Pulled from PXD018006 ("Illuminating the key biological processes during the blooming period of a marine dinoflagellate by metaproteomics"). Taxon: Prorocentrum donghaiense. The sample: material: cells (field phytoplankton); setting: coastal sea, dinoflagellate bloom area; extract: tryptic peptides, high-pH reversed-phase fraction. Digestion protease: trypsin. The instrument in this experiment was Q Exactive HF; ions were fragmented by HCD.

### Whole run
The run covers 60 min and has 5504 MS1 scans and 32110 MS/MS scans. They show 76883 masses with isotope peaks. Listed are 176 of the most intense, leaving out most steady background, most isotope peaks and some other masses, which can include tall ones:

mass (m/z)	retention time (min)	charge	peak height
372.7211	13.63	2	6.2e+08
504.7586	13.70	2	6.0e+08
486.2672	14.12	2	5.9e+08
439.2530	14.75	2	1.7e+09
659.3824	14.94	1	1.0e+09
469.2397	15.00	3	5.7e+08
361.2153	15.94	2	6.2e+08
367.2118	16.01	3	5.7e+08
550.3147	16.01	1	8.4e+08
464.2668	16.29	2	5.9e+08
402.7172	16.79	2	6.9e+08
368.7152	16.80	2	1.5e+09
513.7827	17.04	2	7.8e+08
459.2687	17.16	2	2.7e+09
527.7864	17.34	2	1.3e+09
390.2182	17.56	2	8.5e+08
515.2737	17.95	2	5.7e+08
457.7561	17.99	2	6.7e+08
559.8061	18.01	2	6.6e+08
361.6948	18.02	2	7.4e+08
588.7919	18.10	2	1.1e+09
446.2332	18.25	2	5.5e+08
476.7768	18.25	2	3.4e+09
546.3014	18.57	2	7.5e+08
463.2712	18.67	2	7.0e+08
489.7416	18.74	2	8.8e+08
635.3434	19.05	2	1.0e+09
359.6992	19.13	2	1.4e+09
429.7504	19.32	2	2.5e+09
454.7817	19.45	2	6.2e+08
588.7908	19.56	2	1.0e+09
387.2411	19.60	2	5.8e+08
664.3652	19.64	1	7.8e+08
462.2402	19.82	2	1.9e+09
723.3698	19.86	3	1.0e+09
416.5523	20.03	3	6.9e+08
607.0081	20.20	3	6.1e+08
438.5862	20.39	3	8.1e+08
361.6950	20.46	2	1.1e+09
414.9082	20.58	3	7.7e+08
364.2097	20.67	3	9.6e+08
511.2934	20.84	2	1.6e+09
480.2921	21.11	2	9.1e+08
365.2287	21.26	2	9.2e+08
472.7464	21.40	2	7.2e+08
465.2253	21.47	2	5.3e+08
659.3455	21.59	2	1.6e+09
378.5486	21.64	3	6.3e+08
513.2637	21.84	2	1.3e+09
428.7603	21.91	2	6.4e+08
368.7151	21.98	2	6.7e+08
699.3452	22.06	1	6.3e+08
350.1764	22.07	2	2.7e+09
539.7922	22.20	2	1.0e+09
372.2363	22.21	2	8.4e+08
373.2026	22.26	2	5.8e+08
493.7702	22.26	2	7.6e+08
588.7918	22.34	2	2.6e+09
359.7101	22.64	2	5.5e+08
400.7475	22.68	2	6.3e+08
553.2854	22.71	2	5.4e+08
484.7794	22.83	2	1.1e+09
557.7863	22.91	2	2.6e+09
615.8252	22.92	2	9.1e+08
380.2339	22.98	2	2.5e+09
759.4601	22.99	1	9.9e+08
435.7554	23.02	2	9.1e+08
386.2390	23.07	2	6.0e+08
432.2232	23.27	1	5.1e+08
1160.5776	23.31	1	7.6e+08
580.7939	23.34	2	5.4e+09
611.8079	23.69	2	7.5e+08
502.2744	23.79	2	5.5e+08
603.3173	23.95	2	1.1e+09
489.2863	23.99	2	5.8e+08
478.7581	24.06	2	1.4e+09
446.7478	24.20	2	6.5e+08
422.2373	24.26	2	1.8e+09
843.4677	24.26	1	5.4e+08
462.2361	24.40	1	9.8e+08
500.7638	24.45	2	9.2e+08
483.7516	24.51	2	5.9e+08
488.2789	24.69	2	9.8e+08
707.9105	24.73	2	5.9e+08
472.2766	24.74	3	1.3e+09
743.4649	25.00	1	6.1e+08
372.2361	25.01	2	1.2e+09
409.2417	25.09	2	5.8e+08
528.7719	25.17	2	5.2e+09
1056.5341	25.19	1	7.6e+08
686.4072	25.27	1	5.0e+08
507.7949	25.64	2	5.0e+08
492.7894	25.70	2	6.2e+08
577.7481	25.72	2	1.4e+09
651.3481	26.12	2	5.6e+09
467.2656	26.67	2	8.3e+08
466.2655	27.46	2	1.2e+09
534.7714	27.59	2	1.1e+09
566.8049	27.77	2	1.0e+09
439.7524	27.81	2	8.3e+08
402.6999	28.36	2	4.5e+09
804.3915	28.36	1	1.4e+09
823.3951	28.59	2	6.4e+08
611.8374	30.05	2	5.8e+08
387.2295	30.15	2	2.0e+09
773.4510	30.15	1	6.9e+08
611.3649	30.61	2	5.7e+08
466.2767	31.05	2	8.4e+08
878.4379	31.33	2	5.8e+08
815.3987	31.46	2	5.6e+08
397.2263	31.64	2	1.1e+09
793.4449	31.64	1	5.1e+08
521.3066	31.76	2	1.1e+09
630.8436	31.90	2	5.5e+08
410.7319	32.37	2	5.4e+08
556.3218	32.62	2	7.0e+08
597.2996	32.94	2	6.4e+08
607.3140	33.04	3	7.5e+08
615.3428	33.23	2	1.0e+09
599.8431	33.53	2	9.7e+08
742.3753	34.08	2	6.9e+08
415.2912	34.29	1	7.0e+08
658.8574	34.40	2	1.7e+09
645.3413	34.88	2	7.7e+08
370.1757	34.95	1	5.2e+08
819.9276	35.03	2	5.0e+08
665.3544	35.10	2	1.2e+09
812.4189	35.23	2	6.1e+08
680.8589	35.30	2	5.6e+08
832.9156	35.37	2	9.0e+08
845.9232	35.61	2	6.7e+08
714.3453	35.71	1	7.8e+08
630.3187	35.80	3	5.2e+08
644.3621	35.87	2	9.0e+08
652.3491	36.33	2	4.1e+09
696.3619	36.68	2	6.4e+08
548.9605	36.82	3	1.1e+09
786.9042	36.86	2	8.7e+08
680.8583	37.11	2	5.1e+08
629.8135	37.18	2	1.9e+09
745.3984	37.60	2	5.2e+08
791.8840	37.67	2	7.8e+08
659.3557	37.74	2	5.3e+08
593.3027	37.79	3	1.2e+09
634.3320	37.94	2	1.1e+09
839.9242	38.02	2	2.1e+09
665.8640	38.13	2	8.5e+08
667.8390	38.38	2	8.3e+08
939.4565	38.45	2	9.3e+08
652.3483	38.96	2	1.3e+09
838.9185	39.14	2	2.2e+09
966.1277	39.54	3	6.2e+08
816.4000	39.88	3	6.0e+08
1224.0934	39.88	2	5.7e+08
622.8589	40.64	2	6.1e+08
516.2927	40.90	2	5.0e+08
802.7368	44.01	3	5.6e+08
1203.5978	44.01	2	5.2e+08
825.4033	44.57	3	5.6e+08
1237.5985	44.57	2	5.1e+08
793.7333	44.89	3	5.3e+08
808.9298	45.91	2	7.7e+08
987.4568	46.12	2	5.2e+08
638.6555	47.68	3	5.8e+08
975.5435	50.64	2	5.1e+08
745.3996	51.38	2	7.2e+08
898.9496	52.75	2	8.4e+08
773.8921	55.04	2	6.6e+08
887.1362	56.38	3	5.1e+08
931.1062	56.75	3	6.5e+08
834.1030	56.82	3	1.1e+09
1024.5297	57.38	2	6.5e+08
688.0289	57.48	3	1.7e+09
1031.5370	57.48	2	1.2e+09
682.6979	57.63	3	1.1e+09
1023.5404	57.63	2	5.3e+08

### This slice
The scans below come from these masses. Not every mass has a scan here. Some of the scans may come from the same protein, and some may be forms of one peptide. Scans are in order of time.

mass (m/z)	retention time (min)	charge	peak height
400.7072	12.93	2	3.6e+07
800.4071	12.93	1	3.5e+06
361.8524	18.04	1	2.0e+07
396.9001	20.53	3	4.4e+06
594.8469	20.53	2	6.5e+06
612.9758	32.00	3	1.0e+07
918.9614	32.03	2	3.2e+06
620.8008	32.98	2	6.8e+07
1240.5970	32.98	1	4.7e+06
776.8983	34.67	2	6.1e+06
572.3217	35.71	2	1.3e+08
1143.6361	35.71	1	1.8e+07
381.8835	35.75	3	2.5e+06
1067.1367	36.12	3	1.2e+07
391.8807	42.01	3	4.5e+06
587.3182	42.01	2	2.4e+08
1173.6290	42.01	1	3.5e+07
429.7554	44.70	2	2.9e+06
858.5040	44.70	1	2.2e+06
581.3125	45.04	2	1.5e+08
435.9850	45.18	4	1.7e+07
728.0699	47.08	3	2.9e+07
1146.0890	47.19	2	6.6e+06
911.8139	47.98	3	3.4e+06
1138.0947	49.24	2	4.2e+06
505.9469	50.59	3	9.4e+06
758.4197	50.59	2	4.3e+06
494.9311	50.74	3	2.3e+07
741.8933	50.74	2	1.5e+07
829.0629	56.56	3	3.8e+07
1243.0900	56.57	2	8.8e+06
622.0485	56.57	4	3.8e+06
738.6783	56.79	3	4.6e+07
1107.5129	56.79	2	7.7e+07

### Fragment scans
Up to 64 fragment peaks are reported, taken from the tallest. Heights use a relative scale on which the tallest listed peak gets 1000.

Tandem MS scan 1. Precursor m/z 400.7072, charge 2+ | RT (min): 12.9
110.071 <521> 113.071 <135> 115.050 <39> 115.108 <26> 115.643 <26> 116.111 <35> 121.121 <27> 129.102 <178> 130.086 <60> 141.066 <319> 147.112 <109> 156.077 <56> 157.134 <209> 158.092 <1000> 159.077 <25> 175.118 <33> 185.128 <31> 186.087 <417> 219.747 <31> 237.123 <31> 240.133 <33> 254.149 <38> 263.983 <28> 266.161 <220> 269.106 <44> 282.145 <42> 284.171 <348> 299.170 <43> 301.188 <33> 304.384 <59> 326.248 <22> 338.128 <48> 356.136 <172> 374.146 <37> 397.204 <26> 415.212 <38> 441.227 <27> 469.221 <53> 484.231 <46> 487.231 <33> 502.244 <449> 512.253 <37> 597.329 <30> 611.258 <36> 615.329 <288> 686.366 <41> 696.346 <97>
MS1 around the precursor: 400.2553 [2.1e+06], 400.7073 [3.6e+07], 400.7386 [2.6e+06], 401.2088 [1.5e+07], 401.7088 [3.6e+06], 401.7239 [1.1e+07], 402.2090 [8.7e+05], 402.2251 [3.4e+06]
Matched peaks: 147.112: y1 +K | 284.171: y2 +H | 415.212: y3 +M | 502.244: y4 +S | 615.329: y5 +I | 686.366: y6 +A | 186.087: b2 +NA | 299.170: b3 +I | 129.102: y1-H2O | 130.086: y1-NH3 | 266.161: y2-H2O | 397.204: y3-H2O | 484.231: y4-H2O | 282.145: b3-NH3 | 158.092: a2 | 157.134: internal AI-CO | 185.128: internal AI | 269.106: internal MH | 338.128: internal SMH-H2O | 356.136: internal SMH | 469.221: internal ISMH | 110.071: imm H
Top hit: NAISMHK (0.99)

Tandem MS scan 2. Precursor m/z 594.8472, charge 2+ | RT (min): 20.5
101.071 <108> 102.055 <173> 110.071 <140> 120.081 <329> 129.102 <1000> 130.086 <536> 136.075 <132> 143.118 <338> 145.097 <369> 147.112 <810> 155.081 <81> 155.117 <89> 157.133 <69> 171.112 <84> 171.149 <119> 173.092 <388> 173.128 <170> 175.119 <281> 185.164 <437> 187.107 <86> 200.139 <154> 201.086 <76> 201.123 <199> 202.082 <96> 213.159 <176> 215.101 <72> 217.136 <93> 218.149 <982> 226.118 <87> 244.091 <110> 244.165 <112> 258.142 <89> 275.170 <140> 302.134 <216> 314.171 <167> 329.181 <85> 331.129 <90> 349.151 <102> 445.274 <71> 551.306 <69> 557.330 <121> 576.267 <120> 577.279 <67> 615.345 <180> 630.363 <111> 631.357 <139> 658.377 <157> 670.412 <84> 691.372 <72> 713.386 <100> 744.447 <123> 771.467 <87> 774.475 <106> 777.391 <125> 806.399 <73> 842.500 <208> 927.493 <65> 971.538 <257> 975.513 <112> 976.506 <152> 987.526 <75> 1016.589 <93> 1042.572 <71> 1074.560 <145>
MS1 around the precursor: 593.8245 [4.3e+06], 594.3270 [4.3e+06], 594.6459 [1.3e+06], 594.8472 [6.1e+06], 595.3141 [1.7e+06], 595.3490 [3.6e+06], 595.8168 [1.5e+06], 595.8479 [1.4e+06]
Matched peaks: 147.112: y1 +K | 218.149: y2 +A | 774.475: y7 | 1016.589: y9 +EL | 173.092: b2 +TA | 302.134: b3 +E | 557.330: b5 +LK(+14.02) | 658.377: b6 +T | 771.467: b7 +L | 842.500: b8 +A | 971.538: b9 +E | 1042.572: b10 +A | 129.102: y1-H2O | 130.086: y1-NH3 | 200.139: y2-H2O | 201.123: y2-NH3 | 329.181: y3-H2O | 155.081: b2-H2O | 145.097: a2 | 201.086: internal AE | 244.165: internal K(+14.02)T | 314.171: internal AEL | 102.055: imm E
Top hit: TAELK(+14.02)TLAEAK (0.90)

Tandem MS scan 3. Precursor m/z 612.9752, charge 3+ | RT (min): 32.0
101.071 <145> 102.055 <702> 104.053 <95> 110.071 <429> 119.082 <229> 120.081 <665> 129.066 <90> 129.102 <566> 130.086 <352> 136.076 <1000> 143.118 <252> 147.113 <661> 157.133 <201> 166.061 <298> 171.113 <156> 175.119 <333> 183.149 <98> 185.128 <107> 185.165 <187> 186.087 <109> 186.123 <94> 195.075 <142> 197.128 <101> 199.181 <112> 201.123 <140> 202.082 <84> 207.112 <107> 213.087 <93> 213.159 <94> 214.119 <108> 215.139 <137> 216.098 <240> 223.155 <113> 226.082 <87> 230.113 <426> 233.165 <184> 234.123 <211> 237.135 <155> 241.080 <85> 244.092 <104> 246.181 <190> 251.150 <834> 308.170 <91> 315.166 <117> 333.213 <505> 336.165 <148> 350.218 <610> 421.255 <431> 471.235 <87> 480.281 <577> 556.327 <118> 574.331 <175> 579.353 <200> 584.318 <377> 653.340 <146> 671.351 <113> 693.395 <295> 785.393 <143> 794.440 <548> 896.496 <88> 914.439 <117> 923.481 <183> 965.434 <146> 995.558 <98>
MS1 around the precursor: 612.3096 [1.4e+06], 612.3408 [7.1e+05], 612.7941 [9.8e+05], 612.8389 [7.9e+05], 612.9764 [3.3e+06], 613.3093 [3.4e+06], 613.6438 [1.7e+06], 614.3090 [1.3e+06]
Matched peaks: 147.113: y1 +K | 246.181: y2 +V | 333.213: y3 +S | 480.281: y4 +F | 579.353: y5 +V | 693.395: y6 +N | 794.440: y7 +T | 923.481: y8 +E | 251.150: b2 +IH | 350.218: b3 +V | 421.255: b4 +A | 584.318: b5 +Y | 671.351: b6 +S | 785.393: b7 +N | 914.439: b8 +E | 129.102: y1-H2O | 130.086: y1-NH3 | 653.340: b6-H2O | 223.155: a2 | 556.327: a5 | 143.118: internal VA-CO | 171.113: internal VA | 186.123: internal NV-CO | 202.082: internal SN | 214.119: internal NV | 216.098: internal TN | 226.082: internal NE-H2O | 237.135: internal HV | 244.092: internal NE | 308.170: internal HVA | 315.166: internal TNV | 471.235: internal HVAY | 102.055: imm E | 110.071: imm H | 120.081: imm F | 136.076: imm Y
Top hit: IHVAYSNEETNVFSVK (0.99)

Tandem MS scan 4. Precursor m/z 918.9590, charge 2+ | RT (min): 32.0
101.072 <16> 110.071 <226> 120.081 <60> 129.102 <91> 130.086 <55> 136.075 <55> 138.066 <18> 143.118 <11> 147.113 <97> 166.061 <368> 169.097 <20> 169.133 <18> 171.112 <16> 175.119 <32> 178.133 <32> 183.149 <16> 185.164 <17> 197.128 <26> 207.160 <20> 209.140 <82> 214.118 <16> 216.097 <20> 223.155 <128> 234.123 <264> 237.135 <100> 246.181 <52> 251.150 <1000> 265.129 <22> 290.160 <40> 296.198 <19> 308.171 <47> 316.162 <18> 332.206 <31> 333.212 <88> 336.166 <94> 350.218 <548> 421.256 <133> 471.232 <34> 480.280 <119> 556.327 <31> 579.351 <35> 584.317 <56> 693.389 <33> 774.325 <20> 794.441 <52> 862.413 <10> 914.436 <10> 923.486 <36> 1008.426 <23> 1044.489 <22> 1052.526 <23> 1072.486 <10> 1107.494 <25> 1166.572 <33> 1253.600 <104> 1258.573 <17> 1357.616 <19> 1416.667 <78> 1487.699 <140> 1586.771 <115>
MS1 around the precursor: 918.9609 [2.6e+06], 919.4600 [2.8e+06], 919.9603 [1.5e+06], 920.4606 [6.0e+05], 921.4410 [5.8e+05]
Same neutral mass as scan 3, at another charge and at about the same time. The peaks in common include that scan's y1, y2, y3, y4, y5, y6, y7 and y8.
Matched peaks: 147.113: y1 +K | 246.181: y2 +V | 333.212: y3 +S | 480.280: y4 +F | 579.351: y5 +V | 693.389: y6 +N | 794.441: y7 +T | 923.486: y8 +E | 1052.526: y9 +E | 1166.572: y10 +N | 1253.600: y11 +S | 1416.667: y12 +Y | 1487.699: y13 +A | 1586.771: y14 +V | 862.413: y15 2+ +H | 251.150: b2 +IH | 350.218: b3 +V | 421.256: b4 +A | 584.317: b5 +Y | 914.436: b8 +SNE | 1258.573: b11 +ETN | 129.102: y1-H2O | 130.086: y1-NH3 | 332.206: b3-H2O | 223.155: a2 | 556.327: a5 | 143.118: internal VA-CO | 171.112: internal VA | 209.140: internal HV-CO | 214.118: internal NV | 216.097: internal TN | 237.135: internal HV | 308.171: internal HVA | 471.232: internal HVAY | 110.071: imm H | 120.081: imm F | 136.075: imm Y
Top hit: IHVAYSNEETNVFSVK (0.99)

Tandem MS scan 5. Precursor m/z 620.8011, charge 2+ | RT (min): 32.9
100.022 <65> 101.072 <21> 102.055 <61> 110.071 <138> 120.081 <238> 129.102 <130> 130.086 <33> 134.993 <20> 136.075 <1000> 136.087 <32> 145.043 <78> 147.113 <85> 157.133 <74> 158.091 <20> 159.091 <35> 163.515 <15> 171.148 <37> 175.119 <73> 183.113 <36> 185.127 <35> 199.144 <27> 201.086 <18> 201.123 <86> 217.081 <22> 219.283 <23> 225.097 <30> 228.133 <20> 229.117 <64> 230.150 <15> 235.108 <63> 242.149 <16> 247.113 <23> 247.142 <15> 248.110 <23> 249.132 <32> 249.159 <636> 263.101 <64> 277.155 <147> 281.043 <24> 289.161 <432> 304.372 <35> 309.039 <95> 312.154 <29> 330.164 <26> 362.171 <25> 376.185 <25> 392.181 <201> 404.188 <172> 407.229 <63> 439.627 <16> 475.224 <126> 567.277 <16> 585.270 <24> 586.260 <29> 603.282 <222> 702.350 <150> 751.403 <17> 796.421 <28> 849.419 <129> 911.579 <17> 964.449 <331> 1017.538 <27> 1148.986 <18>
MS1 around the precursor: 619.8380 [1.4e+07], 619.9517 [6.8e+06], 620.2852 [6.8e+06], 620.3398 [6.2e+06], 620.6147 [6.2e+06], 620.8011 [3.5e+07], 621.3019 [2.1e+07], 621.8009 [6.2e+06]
Matched peaks: 175.119: y1 +R | 289.161: y3 +GG | 404.188: y4 +N(+0.98) | 475.224: y5 +A | 603.282: y6 +Q | 702.350: y7 +V | 849.419: y8 +F | 964.449: y9 +D | 277.155: b2 +YL | 392.181: b3 +D | 158.091: y1-NH3 | 586.260: y6-NH3 | 249.159: a2 | 201.123: internal LD-CO | 228.133: internal VQ | 229.117: internal LD | 235.108: internal DF-CO | 247.142: internal FV | 263.101: internal DF | 362.171: internal DFV | 376.185: internal LDF | 101.072: imm Q | 120.081: imm F | 136.075: imm Y
Top hit: YLDFVQAN(+0.98)GGR (0.99)

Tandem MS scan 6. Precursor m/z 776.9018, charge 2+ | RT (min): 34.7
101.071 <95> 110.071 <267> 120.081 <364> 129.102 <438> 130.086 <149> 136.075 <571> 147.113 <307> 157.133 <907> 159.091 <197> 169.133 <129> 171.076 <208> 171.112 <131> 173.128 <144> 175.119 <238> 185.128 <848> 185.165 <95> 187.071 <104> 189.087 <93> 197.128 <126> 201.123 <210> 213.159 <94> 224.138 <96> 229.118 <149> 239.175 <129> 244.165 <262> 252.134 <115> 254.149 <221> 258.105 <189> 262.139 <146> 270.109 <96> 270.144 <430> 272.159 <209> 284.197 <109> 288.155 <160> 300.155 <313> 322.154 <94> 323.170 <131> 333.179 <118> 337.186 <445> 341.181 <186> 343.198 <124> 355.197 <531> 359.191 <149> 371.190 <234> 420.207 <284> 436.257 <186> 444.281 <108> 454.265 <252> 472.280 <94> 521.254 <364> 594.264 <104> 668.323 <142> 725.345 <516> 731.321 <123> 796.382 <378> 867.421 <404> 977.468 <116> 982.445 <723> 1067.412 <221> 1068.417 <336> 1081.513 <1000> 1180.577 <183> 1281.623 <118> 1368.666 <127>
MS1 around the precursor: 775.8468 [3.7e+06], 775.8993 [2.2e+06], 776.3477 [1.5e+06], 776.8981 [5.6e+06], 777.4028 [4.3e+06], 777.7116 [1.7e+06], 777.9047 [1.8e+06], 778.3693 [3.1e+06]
Matched peaks: 147.113: y1 +K | 262.139: y2 +D | 333.179: y3 +A | 420.207: y4 +S | 521.254: y5 +T | 668.323: y6 +F | 725.345: y7 +G | 796.382: y8 +A | 867.421: y9 +A | 982.445: y10 +D | 1081.513: y11 +V | 1180.577: y12 +V | 1281.623: y13 +T | 1368.666: y14 +S | 185.128: b2 +AL | 272.159: b3 +S | 472.280: b5 +TV | 129.102: y1-H2O | 130.086: y1-NH3 | 254.149: b3-H2O | 355.197: b4-H2O | 454.265: b5-H2O | 157.133: a2 | 244.165: a3 | 444.281: a5 | 171.076: internal ST-H2O | 173.128: internal LS-CO | 187.071: internal DA | 189.087: internal ST | 201.123: internal LS | 270.144: internal STV-H2O | 288.155: internal STV | 120.081: imm F
Top hit: ALSTVVDAAGFTSADK (0.90)

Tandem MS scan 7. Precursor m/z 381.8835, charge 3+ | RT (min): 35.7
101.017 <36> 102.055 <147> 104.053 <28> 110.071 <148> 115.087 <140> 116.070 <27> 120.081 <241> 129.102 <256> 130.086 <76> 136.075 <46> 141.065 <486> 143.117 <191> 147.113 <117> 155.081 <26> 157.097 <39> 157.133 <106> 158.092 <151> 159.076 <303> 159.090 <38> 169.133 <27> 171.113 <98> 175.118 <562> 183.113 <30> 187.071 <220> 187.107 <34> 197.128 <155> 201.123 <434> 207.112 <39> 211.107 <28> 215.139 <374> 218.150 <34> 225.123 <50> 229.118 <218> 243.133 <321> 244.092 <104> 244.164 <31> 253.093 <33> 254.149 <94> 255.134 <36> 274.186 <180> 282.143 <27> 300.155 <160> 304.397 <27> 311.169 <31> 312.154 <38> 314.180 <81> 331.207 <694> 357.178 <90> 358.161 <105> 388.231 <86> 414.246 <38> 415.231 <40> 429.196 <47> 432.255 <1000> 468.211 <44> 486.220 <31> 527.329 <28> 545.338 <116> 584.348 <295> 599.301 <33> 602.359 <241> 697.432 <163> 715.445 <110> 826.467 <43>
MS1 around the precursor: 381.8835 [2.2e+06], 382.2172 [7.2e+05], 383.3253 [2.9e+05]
Matched peaks: 175.118: y1 +R | 274.186: y2 +V | 331.207: y3 +G | 432.255: y4 +T | 545.338: y5 +L | 602.359: y6 +G | 715.445: y7 +L | 187.071: b2 +AD | 300.155: b3 +L | 429.196: b4 +E | 599.301: b6 +LG | 158.092: y1-NH3 | 314.180: y3-NH3 | 414.246: y4-H2O | 415.231: y4-NH3 | 527.329: y5-H2O | 584.348: y6-H2O | 697.432: y7-H2O | 282.143: b3-H2O | 159.076: a2 | 129.102: internal GV-CO | 143.117: internal LG-CO | 157.097: internal GV | 171.113: internal LG | 197.128: internal LT-H2O | 201.123: internal DL-CO | 215.139: internal LT | 225.123: internal LE-H2O | 229.118: internal DL | 243.133: internal LE | 358.161: internal DLE | 102.055: imm E
Top hit: ADLELGLTGVR (0.99)

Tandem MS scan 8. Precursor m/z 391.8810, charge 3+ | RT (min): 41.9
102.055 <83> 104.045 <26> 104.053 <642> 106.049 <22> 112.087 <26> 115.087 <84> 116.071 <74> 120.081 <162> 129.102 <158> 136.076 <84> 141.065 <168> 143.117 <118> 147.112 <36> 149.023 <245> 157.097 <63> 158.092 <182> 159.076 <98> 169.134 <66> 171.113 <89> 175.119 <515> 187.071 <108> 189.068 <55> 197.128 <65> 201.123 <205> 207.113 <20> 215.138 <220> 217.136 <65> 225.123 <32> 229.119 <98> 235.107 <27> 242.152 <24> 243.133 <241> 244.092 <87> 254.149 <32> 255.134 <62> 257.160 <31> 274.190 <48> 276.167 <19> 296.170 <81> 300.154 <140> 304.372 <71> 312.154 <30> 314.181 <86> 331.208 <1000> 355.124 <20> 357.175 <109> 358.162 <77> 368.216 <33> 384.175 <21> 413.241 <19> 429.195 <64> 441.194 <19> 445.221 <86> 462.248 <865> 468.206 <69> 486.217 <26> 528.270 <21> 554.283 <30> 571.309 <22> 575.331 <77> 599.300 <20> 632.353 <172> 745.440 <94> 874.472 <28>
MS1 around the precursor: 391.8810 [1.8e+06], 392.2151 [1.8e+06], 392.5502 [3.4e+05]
Matched peaks: 175.119: y1 +R | 274.190: y2 +V | 331.208: y3 +G | 462.248: y4 +M | 575.331: y5 +L | 632.353: y6 +G | 745.440: y7 +L | 874.472: y8 +E | 187.071: b2 +AD | 300.154: b3 +L | 429.195: b4 +E | 599.300: b6 +LG | 158.092: y1-NH3 | 257.160: y2-NH3 | 314.181: y3-NH3 | 445.221: y4-NH3 | 159.076: a2 | 571.309: a6 | 129.102: internal GV-CO | 143.117: internal LG-CO | 157.097: internal GV | 171.113: internal LG | 189.068: internal MG | 201.123: internal DL-CO | 215.138: internal LE-CO | 225.123: internal LE-H2O | 229.119: internal DL | 243.133: internal LE | 358.162: internal DLE | 413.241: internal LELG | 102.055: imm E | 104.053: imm M | 112.087: imm R-NH3
Top hit: ADLELGLMGVR (0.99)

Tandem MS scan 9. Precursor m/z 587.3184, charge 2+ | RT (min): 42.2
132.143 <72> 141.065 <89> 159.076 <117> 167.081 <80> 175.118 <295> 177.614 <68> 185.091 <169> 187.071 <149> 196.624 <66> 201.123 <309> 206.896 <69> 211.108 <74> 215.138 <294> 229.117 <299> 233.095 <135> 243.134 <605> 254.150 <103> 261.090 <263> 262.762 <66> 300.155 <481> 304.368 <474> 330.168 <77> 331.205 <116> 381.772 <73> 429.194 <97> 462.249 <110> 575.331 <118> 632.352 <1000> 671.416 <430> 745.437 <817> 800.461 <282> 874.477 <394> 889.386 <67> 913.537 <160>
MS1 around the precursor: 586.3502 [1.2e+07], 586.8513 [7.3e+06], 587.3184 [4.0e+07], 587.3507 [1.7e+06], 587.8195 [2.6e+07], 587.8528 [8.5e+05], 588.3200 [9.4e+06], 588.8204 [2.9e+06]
The same neutral mass as scan 8, at another charge and at about the same time. The peaks in common include scan 8's b4, y1, y3, y4, y5, y6, y7 and y8.
Matched peaks: 175.118: y1 +R | 331.205: y3 +GV | 462.249: y4 +M | 575.331: y5 +L | 632.352: y6 +G | 745.437: y7 +L | 874.477: y8 +E | 187.071: b2 +AD | 300.155: b3 +L | 429.194: b4 +E | 159.076: a2 | 201.123: internal DL-CO | 215.138: internal LE-CO | 229.117: internal DL | 243.134: internal LE
Top hit: ADLELGLMGVR (0.99)

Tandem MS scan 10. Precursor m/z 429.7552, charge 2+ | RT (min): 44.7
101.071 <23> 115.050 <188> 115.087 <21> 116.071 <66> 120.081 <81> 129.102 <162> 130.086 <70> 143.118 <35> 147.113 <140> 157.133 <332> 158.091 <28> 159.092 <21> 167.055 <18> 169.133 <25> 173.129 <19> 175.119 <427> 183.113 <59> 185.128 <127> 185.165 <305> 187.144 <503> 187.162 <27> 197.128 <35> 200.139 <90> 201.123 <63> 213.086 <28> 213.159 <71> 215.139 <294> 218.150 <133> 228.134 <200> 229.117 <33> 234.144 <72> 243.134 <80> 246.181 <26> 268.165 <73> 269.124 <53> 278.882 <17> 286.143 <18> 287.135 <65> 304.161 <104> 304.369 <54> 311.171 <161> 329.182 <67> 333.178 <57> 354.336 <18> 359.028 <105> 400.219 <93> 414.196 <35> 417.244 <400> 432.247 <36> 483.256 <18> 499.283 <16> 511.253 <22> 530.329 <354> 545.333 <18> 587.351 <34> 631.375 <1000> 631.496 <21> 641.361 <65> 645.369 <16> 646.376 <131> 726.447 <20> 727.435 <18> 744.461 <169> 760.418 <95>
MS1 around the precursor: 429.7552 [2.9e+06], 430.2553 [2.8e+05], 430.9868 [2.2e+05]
Matched peaks: 175.119: y1 +R | 304.161: y2 +E | 417.244: y3 +I | 530.329: y4 +I | 631.375: y5 +T | 744.461: y6 +I | 115.050: b1 +(+43.01)-A | 228.134: b2 +I | 329.182: b3 +T | 158.091: y1-NH3 | 287.135: y2-NH3 | 400.219: y3-NH3 | 726.447: y6-H2O | 727.435: y6-NH3 | 311.171: b3-H2O | 200.139: a2 | 187.144: internal IT-CO | 197.128: internal IT-H2O | 215.139: internal IT | 243.134: internal IE
Top hit: (+43.01)-AITIIER (0.90)

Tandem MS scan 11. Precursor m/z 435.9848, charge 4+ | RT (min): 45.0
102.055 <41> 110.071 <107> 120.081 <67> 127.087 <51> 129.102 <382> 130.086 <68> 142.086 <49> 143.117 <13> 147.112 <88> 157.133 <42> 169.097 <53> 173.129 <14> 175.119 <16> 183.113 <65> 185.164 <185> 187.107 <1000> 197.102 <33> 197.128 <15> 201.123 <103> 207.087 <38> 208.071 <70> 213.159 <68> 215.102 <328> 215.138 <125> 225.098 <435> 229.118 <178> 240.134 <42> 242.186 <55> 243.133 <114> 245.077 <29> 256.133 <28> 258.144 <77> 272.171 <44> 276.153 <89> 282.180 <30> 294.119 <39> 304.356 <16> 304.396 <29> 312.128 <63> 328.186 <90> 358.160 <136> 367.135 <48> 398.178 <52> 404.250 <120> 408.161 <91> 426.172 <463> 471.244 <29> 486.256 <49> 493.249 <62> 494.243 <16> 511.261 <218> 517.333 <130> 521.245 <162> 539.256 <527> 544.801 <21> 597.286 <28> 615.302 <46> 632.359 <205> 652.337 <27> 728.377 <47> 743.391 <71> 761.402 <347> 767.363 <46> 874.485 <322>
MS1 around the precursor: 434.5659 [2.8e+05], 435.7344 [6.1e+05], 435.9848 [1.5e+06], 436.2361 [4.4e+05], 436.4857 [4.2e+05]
Matched peaks: 147.112: y1 +K | 276.153: y2 +E | 404.250: y3 +K | 517.333: y4 +L | 632.359: y5 +D | 761.402: y6 +E | 874.485: y7 +L | 225.098: b2 +SH | 312.128: b3 +S | 426.172: b5 +GG | 539.256: b6 +I | 652.337: b7 +L | 767.363: b8 +D | 129.102: y1-H2O | 130.086: y1-NH3 | 258.144: y2-H2O | 743.391: y6-H2O | 207.087: b2-H2O | 294.119: b3-H2O | 408.161: b5-H2O | 521.245: b6-H2O | 197.102: a2 | 398.178: a5 | 511.261: a6 | 185.164: internal VL-CO | 187.107: internal DV-CO | 201.123: internal LD-CO | 213.159: internal VL | 215.102: internal DV | 215.138: internal LE-CO | 229.118: internal LD | 242.186: internal LK | 243.133: internal LE | 245.077: internal ED | 328.186: internal LDV | 358.160: internal LED | 471.244: internal LEDL | 486.256: internal EDLK | 102.055: imm E | 110.071: imm H
Top hit: SHSGGILDVLEDLKEK picked at isotope +1 (0.99)

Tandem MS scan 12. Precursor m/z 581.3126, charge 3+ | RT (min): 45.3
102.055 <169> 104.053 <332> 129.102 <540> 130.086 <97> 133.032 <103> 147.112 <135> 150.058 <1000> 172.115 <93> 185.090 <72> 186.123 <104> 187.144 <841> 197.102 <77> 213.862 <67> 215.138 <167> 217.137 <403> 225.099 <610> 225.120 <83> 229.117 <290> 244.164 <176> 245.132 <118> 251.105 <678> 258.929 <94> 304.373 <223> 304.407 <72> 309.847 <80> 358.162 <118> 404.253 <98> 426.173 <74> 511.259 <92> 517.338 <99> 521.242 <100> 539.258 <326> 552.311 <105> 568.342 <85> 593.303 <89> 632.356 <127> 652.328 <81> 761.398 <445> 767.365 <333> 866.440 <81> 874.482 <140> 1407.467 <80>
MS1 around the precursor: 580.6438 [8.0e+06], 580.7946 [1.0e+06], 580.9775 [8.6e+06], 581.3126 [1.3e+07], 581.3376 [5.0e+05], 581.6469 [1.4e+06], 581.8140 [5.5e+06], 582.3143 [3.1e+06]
Matched peaks: 147.112: y1 +K | 404.253: y3 +KE | 517.338: y4 +L | 632.356: y5 +D | 761.398: y6 +E | 874.482: y7 +L | 225.099: b2 +SH | 426.173: b5 +SGG | 539.258: b6 +I | 652.328: b7 +L | 767.365: b8 +D | 866.440: b9 +V | 129.102: y1-H2O | 130.086: y1-NH3 | 521.242: b6-H2O | 197.102: a2 | 511.259: a6 | 358.162: internal LED | 102.055: imm E
Top hit: SHSGGILDVLEDLKEK picked at isotope +2 (0.99)

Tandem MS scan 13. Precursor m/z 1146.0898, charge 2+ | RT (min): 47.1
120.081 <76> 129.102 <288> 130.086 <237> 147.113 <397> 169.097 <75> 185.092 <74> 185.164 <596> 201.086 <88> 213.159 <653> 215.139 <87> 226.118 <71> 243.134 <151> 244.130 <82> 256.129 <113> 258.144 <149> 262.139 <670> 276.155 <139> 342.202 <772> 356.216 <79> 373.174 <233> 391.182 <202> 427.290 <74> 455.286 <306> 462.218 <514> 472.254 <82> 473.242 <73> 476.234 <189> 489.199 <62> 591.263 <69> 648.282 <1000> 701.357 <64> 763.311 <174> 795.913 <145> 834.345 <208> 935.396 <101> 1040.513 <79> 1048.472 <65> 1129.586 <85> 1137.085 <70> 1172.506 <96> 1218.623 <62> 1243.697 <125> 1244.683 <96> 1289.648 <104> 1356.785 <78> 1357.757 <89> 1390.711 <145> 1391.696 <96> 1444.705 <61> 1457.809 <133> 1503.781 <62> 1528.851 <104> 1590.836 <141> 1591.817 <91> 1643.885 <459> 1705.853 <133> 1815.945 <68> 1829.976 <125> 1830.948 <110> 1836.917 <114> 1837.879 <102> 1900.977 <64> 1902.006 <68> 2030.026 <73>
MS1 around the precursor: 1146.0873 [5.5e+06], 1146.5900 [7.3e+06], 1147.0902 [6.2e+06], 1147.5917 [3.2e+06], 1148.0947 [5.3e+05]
Matched peaks: none
Top hit: not identified

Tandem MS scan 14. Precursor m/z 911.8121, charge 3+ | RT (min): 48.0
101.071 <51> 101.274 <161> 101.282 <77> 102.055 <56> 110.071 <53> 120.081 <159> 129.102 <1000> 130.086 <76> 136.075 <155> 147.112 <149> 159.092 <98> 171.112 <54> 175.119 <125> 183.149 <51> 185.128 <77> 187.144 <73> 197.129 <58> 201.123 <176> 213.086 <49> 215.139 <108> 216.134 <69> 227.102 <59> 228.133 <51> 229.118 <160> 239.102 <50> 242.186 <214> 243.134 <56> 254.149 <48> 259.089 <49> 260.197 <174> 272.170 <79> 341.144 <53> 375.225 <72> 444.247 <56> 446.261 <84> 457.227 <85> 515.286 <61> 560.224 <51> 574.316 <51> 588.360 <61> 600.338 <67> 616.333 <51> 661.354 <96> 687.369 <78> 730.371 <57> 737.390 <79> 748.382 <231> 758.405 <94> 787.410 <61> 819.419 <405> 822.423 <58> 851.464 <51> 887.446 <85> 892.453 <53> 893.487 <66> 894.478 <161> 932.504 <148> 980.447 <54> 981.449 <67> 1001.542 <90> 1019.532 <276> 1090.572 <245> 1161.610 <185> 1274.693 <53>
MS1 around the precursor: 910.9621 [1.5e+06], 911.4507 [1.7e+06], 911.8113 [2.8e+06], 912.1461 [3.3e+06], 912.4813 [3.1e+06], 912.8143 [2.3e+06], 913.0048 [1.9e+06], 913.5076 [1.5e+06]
Matched peaks: 147.112: y1 +K | 260.197: y2 +L | 375.225: y3 +D | 446.261: y4 +A | 574.316: y5 +Q | 661.354: y6 +S | 748.382: y7 +S | 819.419: y8 +A | 932.504: y9 +I | 1019.532: y10 +S | 1090.572: y11 +A | 1161.610: y12 +A | 1274.693: y13 +L | 242.186: b2 +LK | 444.247: b4 +SD | 515.286: b5 +A | 616.333: b6 +T | 687.369: b7 +A | 758.405: b8 +A | 887.446: b9 +E | 730.371: b14 2+ | 822.423: b16 2+ +LA | 129.102: y1-H2O | 130.086: y1-NH3 | 892.453: b18-H2O 2+ | 185.128: internal LA | 201.123: internal SI | 215.139: internal EL-CO | 216.134: internal KS | 229.118: internal VE | 243.134: internal EL | 101.071: imm Q | 102.055: imm E
Top hit: LKSDATAAESKVEELAASIASSQADLK (0.99)

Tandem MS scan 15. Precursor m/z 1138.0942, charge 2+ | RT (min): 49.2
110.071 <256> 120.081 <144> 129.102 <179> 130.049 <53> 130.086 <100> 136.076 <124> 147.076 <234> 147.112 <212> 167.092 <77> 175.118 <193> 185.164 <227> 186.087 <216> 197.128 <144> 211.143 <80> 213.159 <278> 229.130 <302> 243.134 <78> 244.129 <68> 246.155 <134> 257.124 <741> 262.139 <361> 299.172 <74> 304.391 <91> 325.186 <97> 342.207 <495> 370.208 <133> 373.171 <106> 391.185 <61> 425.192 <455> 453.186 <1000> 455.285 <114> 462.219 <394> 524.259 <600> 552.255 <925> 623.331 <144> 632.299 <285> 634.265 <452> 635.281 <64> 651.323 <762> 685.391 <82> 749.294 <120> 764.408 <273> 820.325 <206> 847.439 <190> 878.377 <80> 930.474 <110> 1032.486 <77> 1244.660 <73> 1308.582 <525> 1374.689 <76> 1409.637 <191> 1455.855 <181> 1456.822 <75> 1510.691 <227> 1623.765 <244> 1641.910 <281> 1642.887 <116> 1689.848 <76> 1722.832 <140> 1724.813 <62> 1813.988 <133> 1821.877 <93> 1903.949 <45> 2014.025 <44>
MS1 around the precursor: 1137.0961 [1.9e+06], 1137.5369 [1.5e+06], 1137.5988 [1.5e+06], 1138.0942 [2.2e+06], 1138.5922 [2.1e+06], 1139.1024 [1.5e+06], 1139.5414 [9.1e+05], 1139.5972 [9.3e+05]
Matched peaks: none
Top hit: unknown

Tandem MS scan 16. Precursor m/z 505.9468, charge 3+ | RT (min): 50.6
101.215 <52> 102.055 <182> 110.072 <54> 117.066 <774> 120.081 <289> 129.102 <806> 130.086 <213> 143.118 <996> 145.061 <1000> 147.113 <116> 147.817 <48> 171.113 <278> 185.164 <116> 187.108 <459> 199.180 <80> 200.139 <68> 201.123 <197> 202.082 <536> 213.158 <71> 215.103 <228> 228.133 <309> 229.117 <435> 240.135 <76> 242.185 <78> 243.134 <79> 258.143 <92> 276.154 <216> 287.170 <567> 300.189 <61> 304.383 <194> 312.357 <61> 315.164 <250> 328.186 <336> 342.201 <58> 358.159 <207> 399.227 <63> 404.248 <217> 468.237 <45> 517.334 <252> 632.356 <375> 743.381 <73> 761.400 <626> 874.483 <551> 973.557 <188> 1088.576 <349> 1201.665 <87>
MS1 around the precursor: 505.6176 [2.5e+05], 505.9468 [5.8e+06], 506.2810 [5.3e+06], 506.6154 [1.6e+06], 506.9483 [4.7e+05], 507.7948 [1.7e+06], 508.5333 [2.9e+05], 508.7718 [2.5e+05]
Matched peaks: 147.113: y1 +K | 276.154: y2 +E | 404.248: y3 +K | 517.334: y4 +L | 632.356: y5 +D | 761.400: y6 +E | 874.483: y7 +L | 973.557: y8 +V | 1088.576: y9 +D | 1201.665: y10 +L | 145.061: b2 +SG | 202.082: b3 +G | 315.164: b4 +I | 129.102: y1-H2O | 130.086: y1-NH3 | 258.143: y2-H2O | 743.381: y6-H2O | 117.066: a2 | 287.170: a4 | 143.118: internal GI-CO | 171.113: internal GI | 185.164: internal VL-CO | 187.108: internal DV-CO | 201.123: internal LD-CO | 213.158: internal VL | 215.103: internal DV | 228.133: internal GGI | 229.117: internal LD | 242.185: internal LK | 243.134: internal LE | 328.186: internal LDV | 342.201: internal ILD | 358.159: internal LED | 102.055: imm E
Top hit: SGGILDVLEDLKEK (0.99)

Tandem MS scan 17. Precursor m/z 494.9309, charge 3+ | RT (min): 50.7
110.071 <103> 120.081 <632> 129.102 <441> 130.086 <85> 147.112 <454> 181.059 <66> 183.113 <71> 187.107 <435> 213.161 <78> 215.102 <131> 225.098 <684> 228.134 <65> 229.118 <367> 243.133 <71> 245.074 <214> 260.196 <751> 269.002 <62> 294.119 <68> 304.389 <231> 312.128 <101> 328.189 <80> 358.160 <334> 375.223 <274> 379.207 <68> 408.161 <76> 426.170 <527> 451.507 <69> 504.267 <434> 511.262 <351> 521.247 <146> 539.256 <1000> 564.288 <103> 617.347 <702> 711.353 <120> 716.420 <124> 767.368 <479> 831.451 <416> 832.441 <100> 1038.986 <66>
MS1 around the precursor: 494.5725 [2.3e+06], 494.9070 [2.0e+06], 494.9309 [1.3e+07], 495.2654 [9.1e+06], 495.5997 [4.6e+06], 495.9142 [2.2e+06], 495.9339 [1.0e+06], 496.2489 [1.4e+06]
Matched peaks: 147.112: y1 +K | 260.196: y2 +L | 375.223: y3 +D | 504.267: y4 +E | 617.347: y5 +L | 716.420: y6 +V | 831.451: y7 +D | 225.098: b2 +SH | 312.128: b3 +S | 426.170: b5 +GG | 539.256: b6 +I | 767.368: b8 +LD | 129.102: y1-H2O | 130.086: y1-NH3 | 294.119: b3-H2O | 408.161: b5-H2O | 521.247: b6-H2O | 511.262: a6 | 187.107: internal DV-CO | 213.161: internal VL | 215.102: internal DV | 228.134: internal GGI | 229.118: internal LD | 243.133: internal LE | 245.074: internal ED | 358.160: internal LED | 110.071: imm H
Top hit: SHSGGILDVLEDLK (0.99)

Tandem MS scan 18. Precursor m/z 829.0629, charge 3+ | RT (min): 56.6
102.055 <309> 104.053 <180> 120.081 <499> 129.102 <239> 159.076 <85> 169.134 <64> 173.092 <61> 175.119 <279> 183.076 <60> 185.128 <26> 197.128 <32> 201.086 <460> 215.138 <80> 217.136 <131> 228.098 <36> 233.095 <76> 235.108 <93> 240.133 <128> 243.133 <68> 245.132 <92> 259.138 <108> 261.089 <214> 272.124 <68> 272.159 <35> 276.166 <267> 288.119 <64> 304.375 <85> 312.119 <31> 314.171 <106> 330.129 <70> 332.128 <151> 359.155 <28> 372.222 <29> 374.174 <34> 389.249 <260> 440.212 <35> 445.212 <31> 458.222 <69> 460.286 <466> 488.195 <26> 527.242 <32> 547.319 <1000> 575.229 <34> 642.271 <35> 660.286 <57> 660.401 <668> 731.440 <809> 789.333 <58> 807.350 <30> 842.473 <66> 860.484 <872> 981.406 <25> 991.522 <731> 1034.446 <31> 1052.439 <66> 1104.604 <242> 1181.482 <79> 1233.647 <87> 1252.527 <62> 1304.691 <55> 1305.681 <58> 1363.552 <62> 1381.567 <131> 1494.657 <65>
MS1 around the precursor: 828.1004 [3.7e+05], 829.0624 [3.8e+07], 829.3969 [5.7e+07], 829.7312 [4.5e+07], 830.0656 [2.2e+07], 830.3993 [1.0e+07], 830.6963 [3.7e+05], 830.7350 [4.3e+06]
Matched peaks: 175.119: y1 +R | 276.166: y2 +T | 389.249: y3 +L | 460.286: y4 +A | 547.319: y5 +S | 660.401: y6 +L | 731.440: y7 +A | 860.484: y8 +E | 991.522: y9 +M | 1104.604: y10 +L | 1233.647: y11 +E | 1304.691: y12 +A | 458.222: b4 | 660.286: b6 +SD | 807.350: b7 +F | 981.406: b9 +SS | 1052.439: b10 +A | 1181.482: b11 +E | 1252.527: b12 +A | 1381.567: b13 +E | 1494.657: b14 +L | 259.138: y2-NH3 | 372.222: y3-NH3 | 842.473: y8-H2O | 240.133: b2-H2O | 440.212: b4-H2O | 527.242: b5-H2O | 642.271: b6-H2O | 789.333: b7-H2O | 1034.446: b10-H2O | 1363.552: b13-H2O | 102.055: a1 | 159.076: internal AS | 173.092: internal EA-CO | 183.076: internal EA-H2O | 185.128: internal AL | 197.128: internal LT-H2O | 201.086: internal EA | 215.138: internal LT | 217.136: internal LM-CO | 233.095: internal ME-CO | 235.108: internal FS | 243.133: internal EL | 245.132: internal LM | 261.089: internal ME | 272.124: internal AEA | 272.159: internal ALS | 288.119: internal EAS | 312.119: internal EAE-H2O | 314.171: internal AEL | 330.129: internal EAE | 332.128: internal MEA | 359.155: internal SAEA | 374.174: internal ELM | 445.212: internal AELM | 104.053: imm M | 120.081: imm F
Top hit: EKEASDFSSAEAELMEALSALTR (0.99)

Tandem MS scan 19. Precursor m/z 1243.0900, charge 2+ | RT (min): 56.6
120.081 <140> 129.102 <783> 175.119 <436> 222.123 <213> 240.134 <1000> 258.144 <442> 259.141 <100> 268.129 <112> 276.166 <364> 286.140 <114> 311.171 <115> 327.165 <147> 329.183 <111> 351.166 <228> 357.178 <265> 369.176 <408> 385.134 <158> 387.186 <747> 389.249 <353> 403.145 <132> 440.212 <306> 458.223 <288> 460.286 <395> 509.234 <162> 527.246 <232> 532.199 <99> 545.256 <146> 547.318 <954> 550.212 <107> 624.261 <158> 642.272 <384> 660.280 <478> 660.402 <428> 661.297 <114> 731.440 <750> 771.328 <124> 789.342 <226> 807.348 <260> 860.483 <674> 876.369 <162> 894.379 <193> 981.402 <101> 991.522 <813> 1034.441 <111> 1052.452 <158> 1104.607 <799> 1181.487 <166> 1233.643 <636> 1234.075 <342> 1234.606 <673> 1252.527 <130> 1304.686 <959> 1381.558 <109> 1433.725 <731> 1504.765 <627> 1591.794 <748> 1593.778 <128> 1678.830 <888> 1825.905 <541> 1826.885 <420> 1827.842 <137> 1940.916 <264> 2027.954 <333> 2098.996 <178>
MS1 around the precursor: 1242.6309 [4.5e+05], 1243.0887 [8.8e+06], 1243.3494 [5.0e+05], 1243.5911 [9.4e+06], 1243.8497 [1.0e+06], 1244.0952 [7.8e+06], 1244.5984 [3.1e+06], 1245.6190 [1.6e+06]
Same neutral mass as scan 18, at another charge and at about the same time. Shared peaks include scan 18's y5, y6, y7, y8, y9, y10, y11 and y12.
Matched peaks: 175.119: y1 +R | 276.166: y2 +T | 389.249: y3 +L | 460.286: y4 +A | 547.318: y5 +S | 660.402: y6 +L | 731.440: y7 +A | 860.483: y8 +E | 991.522: y9 +M | 1104.607: y10 +L | 1233.643: y11 +E | 1304.686: y12 +A | 1433.725: y13 +E | 1504.765: y14 +A | 1591.794: y15 +S | 1678.830: y16 +S | 1825.905: y17 +F | 1940.916: y18 +D | 2027.954: y19 +S | 2098.996: y20 +A | 258.144: b2 +EK | 387.186: b3 +E | 458.223: b4 +A | 545.256: b5 +S | 660.280: b6 +D | 807.348: b7 +F | 894.379: b8 +S | 1052.452: b10 +SA | 1181.487: b11 +E | 1252.527: b12 +A | 1381.558: b13 +E | 259.141: y2-NH3 | 240.134: b2-H2O | 369.176: b3-H2O | 440.212: b4-H2O | 527.246: b5-H2O | 642.272: b6-H2O | 789.342: b7-H2O | 876.369: b8-H2O | 1034.441: b10-H2O | 1234.075: precursor-H2O 2+ | 311.171: internal KEA-H2O | 329.183: internal KEA | 403.145: internal EASD | 120.081: imm F
Top hit: EKEASDFSSAEAELMEALSALTR (0.99)

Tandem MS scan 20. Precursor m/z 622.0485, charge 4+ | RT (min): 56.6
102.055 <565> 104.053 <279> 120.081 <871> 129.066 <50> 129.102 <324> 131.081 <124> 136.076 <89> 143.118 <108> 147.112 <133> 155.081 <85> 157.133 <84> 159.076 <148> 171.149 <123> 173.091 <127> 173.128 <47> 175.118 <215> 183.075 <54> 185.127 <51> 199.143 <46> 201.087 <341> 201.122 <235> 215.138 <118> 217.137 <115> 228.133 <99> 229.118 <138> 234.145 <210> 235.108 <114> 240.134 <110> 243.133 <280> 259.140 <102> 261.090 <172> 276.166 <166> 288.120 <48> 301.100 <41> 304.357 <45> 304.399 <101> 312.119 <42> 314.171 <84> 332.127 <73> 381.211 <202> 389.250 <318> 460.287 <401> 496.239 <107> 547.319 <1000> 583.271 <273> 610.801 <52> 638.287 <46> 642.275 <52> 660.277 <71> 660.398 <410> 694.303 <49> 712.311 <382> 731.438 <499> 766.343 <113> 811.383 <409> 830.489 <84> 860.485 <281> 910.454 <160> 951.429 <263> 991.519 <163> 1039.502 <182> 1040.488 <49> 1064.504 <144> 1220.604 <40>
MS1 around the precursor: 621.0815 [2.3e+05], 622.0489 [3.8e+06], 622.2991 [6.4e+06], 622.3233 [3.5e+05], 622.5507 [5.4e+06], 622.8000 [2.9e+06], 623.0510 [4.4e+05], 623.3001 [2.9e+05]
The same neutral mass as scan 19, at another charge and at about the same time. Shared peaks include that scan's y2, y3, y4, y5, y6, y7, y8 and y9.
Matched peaks: 175.118: y1 +R | 276.166: y2 +T | 389.250: y3 +L | 460.287: y4 +A | 547.319: y5 +S | 660.398: y6 +L | 731.438: y7 +A | 860.485: y8 +E | 991.519: y9 +M | 660.277: b6 | 259.140: y2-NH3 | 240.134: b2-H2O | 642.275: b6-H2O | 102.055: a1 | 131.081: internal AS-CO | 157.133: internal AL-CO | 159.076: internal AS | 173.091: internal EA-CO | 173.128: internal LS-CO | 183.075: internal EA-H2O | 185.127: internal AL | 201.087: internal EA | 201.122: internal LS | 215.138: internal LT | 235.108: internal FS | 243.133: internal EL | 261.090: internal ME | 288.120: internal EAS | 314.171: internal AEL | 332.127: internal MEA | 104.053: imm M | 120.081: imm F
Top hit: EKEASDFSSAEAELMEALSALTR (0.90)

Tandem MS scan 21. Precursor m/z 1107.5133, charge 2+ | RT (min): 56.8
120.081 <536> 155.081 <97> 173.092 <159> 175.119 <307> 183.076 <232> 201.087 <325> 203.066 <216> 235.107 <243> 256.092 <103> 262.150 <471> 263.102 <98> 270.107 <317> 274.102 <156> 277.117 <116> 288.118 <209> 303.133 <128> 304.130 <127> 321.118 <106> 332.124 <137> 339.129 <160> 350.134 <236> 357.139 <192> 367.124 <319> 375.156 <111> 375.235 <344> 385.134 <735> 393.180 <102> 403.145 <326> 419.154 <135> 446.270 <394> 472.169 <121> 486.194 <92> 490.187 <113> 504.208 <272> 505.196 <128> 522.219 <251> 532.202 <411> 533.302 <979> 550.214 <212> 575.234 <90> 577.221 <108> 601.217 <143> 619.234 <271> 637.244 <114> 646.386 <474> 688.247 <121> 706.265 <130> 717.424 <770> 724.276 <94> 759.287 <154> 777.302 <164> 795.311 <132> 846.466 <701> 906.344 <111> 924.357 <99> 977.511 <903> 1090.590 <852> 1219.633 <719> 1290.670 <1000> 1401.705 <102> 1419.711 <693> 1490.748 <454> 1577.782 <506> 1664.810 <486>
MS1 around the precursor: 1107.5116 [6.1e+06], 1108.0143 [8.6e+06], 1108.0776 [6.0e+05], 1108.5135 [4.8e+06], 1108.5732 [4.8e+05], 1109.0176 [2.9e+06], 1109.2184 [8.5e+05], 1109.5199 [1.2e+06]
Matched peaks: 175.119: y1 +R | 262.150: y2 +S | 375.235: y3 +L | 446.270: y4 +A | 533.302: y5 +S | 646.386: y6 +L | 717.424: y7 +A | 846.466: y8 +E | 977.511: y9 +M | 1090.590: y10 +L | 1219.633: y11 +Q(+0.98) | 1290.670: y12 +A | 1419.711: y13 +E | 1490.748: y14 +A | 1577.782: y15 +S | 1664.810: y16 +S | 201.087: b2 +EA | 288.118: b3 +S | 403.145: b4 +D | 550.214: b5 +F | 637.244: b6 +S | 724.276: b7 +S | 795.311: b8 +A | 924.357: b9 +E | 1401.705: y13-H2O | 183.076: b2-H2O | 270.107: b3-H2O | 385.134: b4-H2O | 532.202: b5-H2O | 619.234: b6-H2O | 706.265: b7-H2O | 777.302: b8-H2O | 906.344: b9-H2O | 173.092: a2 | 522.219: a5 | 203.066: internal SD | 235.107: internal FS | 256.092: internal ASD-H2O | 263.102: internal DF | 274.102: internal ASD | 332.124: internal MEA | 350.134: internal SDF | 120.081: imm F
Top hit: EASDFSSAEAQ(+0.98)LMEALSALSR (0.99)

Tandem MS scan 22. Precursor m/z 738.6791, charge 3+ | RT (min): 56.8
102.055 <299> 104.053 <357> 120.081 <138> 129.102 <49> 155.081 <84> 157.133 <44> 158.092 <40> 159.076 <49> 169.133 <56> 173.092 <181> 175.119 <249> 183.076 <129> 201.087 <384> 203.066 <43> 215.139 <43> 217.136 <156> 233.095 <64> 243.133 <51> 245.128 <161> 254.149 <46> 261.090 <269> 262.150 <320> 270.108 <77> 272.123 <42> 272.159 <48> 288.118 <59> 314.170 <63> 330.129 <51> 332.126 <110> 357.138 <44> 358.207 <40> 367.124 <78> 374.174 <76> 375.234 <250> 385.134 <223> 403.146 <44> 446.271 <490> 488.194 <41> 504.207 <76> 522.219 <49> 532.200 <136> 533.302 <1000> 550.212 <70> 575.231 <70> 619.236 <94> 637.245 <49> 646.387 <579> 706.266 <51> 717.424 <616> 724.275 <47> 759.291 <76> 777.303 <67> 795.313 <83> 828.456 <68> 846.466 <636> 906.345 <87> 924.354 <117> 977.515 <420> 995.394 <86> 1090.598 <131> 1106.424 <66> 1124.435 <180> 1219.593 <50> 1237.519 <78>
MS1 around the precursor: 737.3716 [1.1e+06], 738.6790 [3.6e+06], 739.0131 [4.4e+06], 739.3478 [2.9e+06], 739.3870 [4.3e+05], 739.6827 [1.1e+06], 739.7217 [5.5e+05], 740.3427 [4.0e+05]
The same neutral mass as scan 21, in a different charge state and at about the same time. Shared peaks include scan 21's y3, y4, y5, y6, y7, y8, y9 and y10.
Matched peaks: 175.119: y1 +R | 262.150: y2 +S | 375.234: y3 +L | 446.271: y4 +A | 533.302: y5 +S | 646.387: y6 +L | 717.424: y7 +A | 846.466: y8 +E | 977.515: y9 +M | 1090.598: y10 +L | 201.087: b2 +EA | 288.118: b3 +S | 403.146: b4 +D | 550.212: b5 +F | 637.245: b6 +S | 724.275: b7 +S | 795.313: b8 +A | 924.354: b9 +E | 995.394: b10 +A | 1124.435: b11 +Q(+0.98) | 1237.519: b12 +L | 158.092: y1-NH3 | 358.207: y3-NH3 | 828.456: y8-H2O | 183.076: b2-H2O | 270.108: b3-H2O | 385.134: b4-H2O | 532.200: b5-H2O | 619.236: b6-H2O | 706.266: b7-H2O | 777.303: b8-H2O | 906.345: b9-H2O | 1106.424: b11-H2O | 102.055: a1 | 173.092: a2 | 522.219: a5 | 159.076: internal AS | 203.066: internal SD | 215.139: internal Q(+0.98)L-CO | 233.095: internal ME-CO | 243.133: internal Q(+0.98)L | 254.149: internal ALS-H2O | 261.090: internal ME | 272.123: internal AEA | 272.159: internal ALS | 314.170: internal AQ(+0.98)L | 330.129: internal EAQ(+0.98) | 332.126: internal MEA | 374.174: internal Q(+0.98)LM | 104.053: imm M | 120.081: imm F
Top hit: EASDFSSAEAQ(+0.98)LMEALSALSR (0.90)

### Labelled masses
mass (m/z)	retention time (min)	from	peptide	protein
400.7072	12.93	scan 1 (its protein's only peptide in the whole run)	NAISMHK	Uncharacterized protein (A0ABN9V283) (rests on one peptide)
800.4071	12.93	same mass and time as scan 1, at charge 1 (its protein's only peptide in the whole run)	NAISMHK	Uncharacterized protein (A0ABN9V283) (rests on one peptide)
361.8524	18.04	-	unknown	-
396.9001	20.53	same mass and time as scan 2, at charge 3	TAELK(+14.02)TLAEAK	a variant or close relative of Uncharacterized protein (A0ABN9USC6)
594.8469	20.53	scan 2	TAELK(+14.02)TLAEAK	a variant or close relative of Uncharacterized protein (A0ABN9USC6)
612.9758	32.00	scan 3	IHVAYSNEETNVFSVK	Cystatin domain-containing protein (A0ABN9WLL3)
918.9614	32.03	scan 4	IHVAYSNEETNVFSVK	Cystatin domain-containing protein (A0ABN9WLL3)
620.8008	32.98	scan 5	YLDFVQAN(+0.98)GGR	Cystatin domain-containing protein (A0ABN9WLL3)
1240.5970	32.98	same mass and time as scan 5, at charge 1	YLDFVQAN(+0.98)GGR	Cystatin domain-containing protein (A0ABN9WLL3)
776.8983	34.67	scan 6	ALSTVVDAAGFTSADK	Uncharacterized protein (A0ABN9VN08)
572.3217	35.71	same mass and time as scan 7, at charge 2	ADLELGLTGVR	Uncharacterized protein (A0ABN9USC6)
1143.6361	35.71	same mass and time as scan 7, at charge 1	ADLELGLTGVR	Uncharacterized protein (A0ABN9USC6)
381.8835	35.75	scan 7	ADLELGLTGVR	Uncharacterized protein (A0ABN9USC6)
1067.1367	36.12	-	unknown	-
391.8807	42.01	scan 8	ADLELGLMGVR	a variant or close relative of Uncharacterized protein (A0ABN9USC6)
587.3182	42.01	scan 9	ADLELGLMGVR	a variant or close relative of Uncharacterized protein (A0ABN9USC6)
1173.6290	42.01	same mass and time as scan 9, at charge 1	ADLELGLMGVR	a variant or close relative of Uncharacterized protein (A0ABN9USC6)
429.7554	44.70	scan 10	(+43.01)-AITIIER	Uncharacterized protein (A0ABN9VN08)
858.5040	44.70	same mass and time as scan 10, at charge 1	(+43.01)-AITIIER	Uncharacterized protein (A0ABN9VN08)
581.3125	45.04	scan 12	SHSGGILDVLEDLKEK picked at isotope +2	Uncharacterized protein (A0ABN9VN08)
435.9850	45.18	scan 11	SHSGGILDVLEDLKEK picked at isotope +1	Uncharacterized protein (A0ABN9VN08)
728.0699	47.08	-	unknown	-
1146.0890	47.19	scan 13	unknown	-
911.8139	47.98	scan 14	LKSDATAAESKVEELAASIASSQADLK	Uncharacterized protein (A0ABN9VN08)
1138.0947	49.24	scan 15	unknown	-
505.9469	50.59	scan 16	SGGILDVLEDLKEK	Uncharacterized protein (A0ABN9VN08)
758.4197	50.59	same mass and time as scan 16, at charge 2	SGGILDVLEDLKEK	Uncharacterized protein (A0ABN9VN08)
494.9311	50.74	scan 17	SHSGGILDVLEDLK	Uncharacterized protein (A0ABN9VN08)
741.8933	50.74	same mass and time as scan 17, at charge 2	SHSGGILDVLEDLK	Uncharacterized protein (A0ABN9VN08)
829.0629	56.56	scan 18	EKEASDFSSAEAELMEALSALTR	Uncharacterized protein (A0ABN9USC6)
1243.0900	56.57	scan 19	EKEASDFSSAEAELMEALSALTR	Uncharacterized protein (A0ABN9USC6)
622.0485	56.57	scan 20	EKEASDFSSAEAELMEALSALTR	Uncharacterized protein (A0ABN9USC6)
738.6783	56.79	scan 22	EASDFSSAEAQ(+0.98)LMEALSALSR	a variant or close relative of Uncharacterized protein (A0ABN9USC6)
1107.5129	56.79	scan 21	EASDFSSAEAQ(+0.98)LMEALSALSR	a variant or close relative of Uncharacterized protein (A0ABN9USC6)

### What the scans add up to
- Scans 2, 7, 8, 9, 18, 19, 20, 21 and 22: 5 peptides of Uncharacterized protein (PCOR1329_LOCUS51242, A0ABN9USC6, Prorocentrum cordatum) or of its close relatives.
- Scans 3, 4 and 5: 2 peptides of Cystatin domain-containing protein (PCOR1329_LOCUS67527, A0ABN9WLL3, Prorocentrum cordatum). These scans cover residues 51-61 and 224-239 of its 262 residues.
- Scans 6, 10, 11, 12, 14, 16 and 17: 6 peptides of Uncharacterized protein (PCOR1329_LOCUS59304, A0ABN9VN08, Prorocentrum cordatum). These scans cover residues 44-70, 100-106, 129-144 and 174-189 of its 320 residues.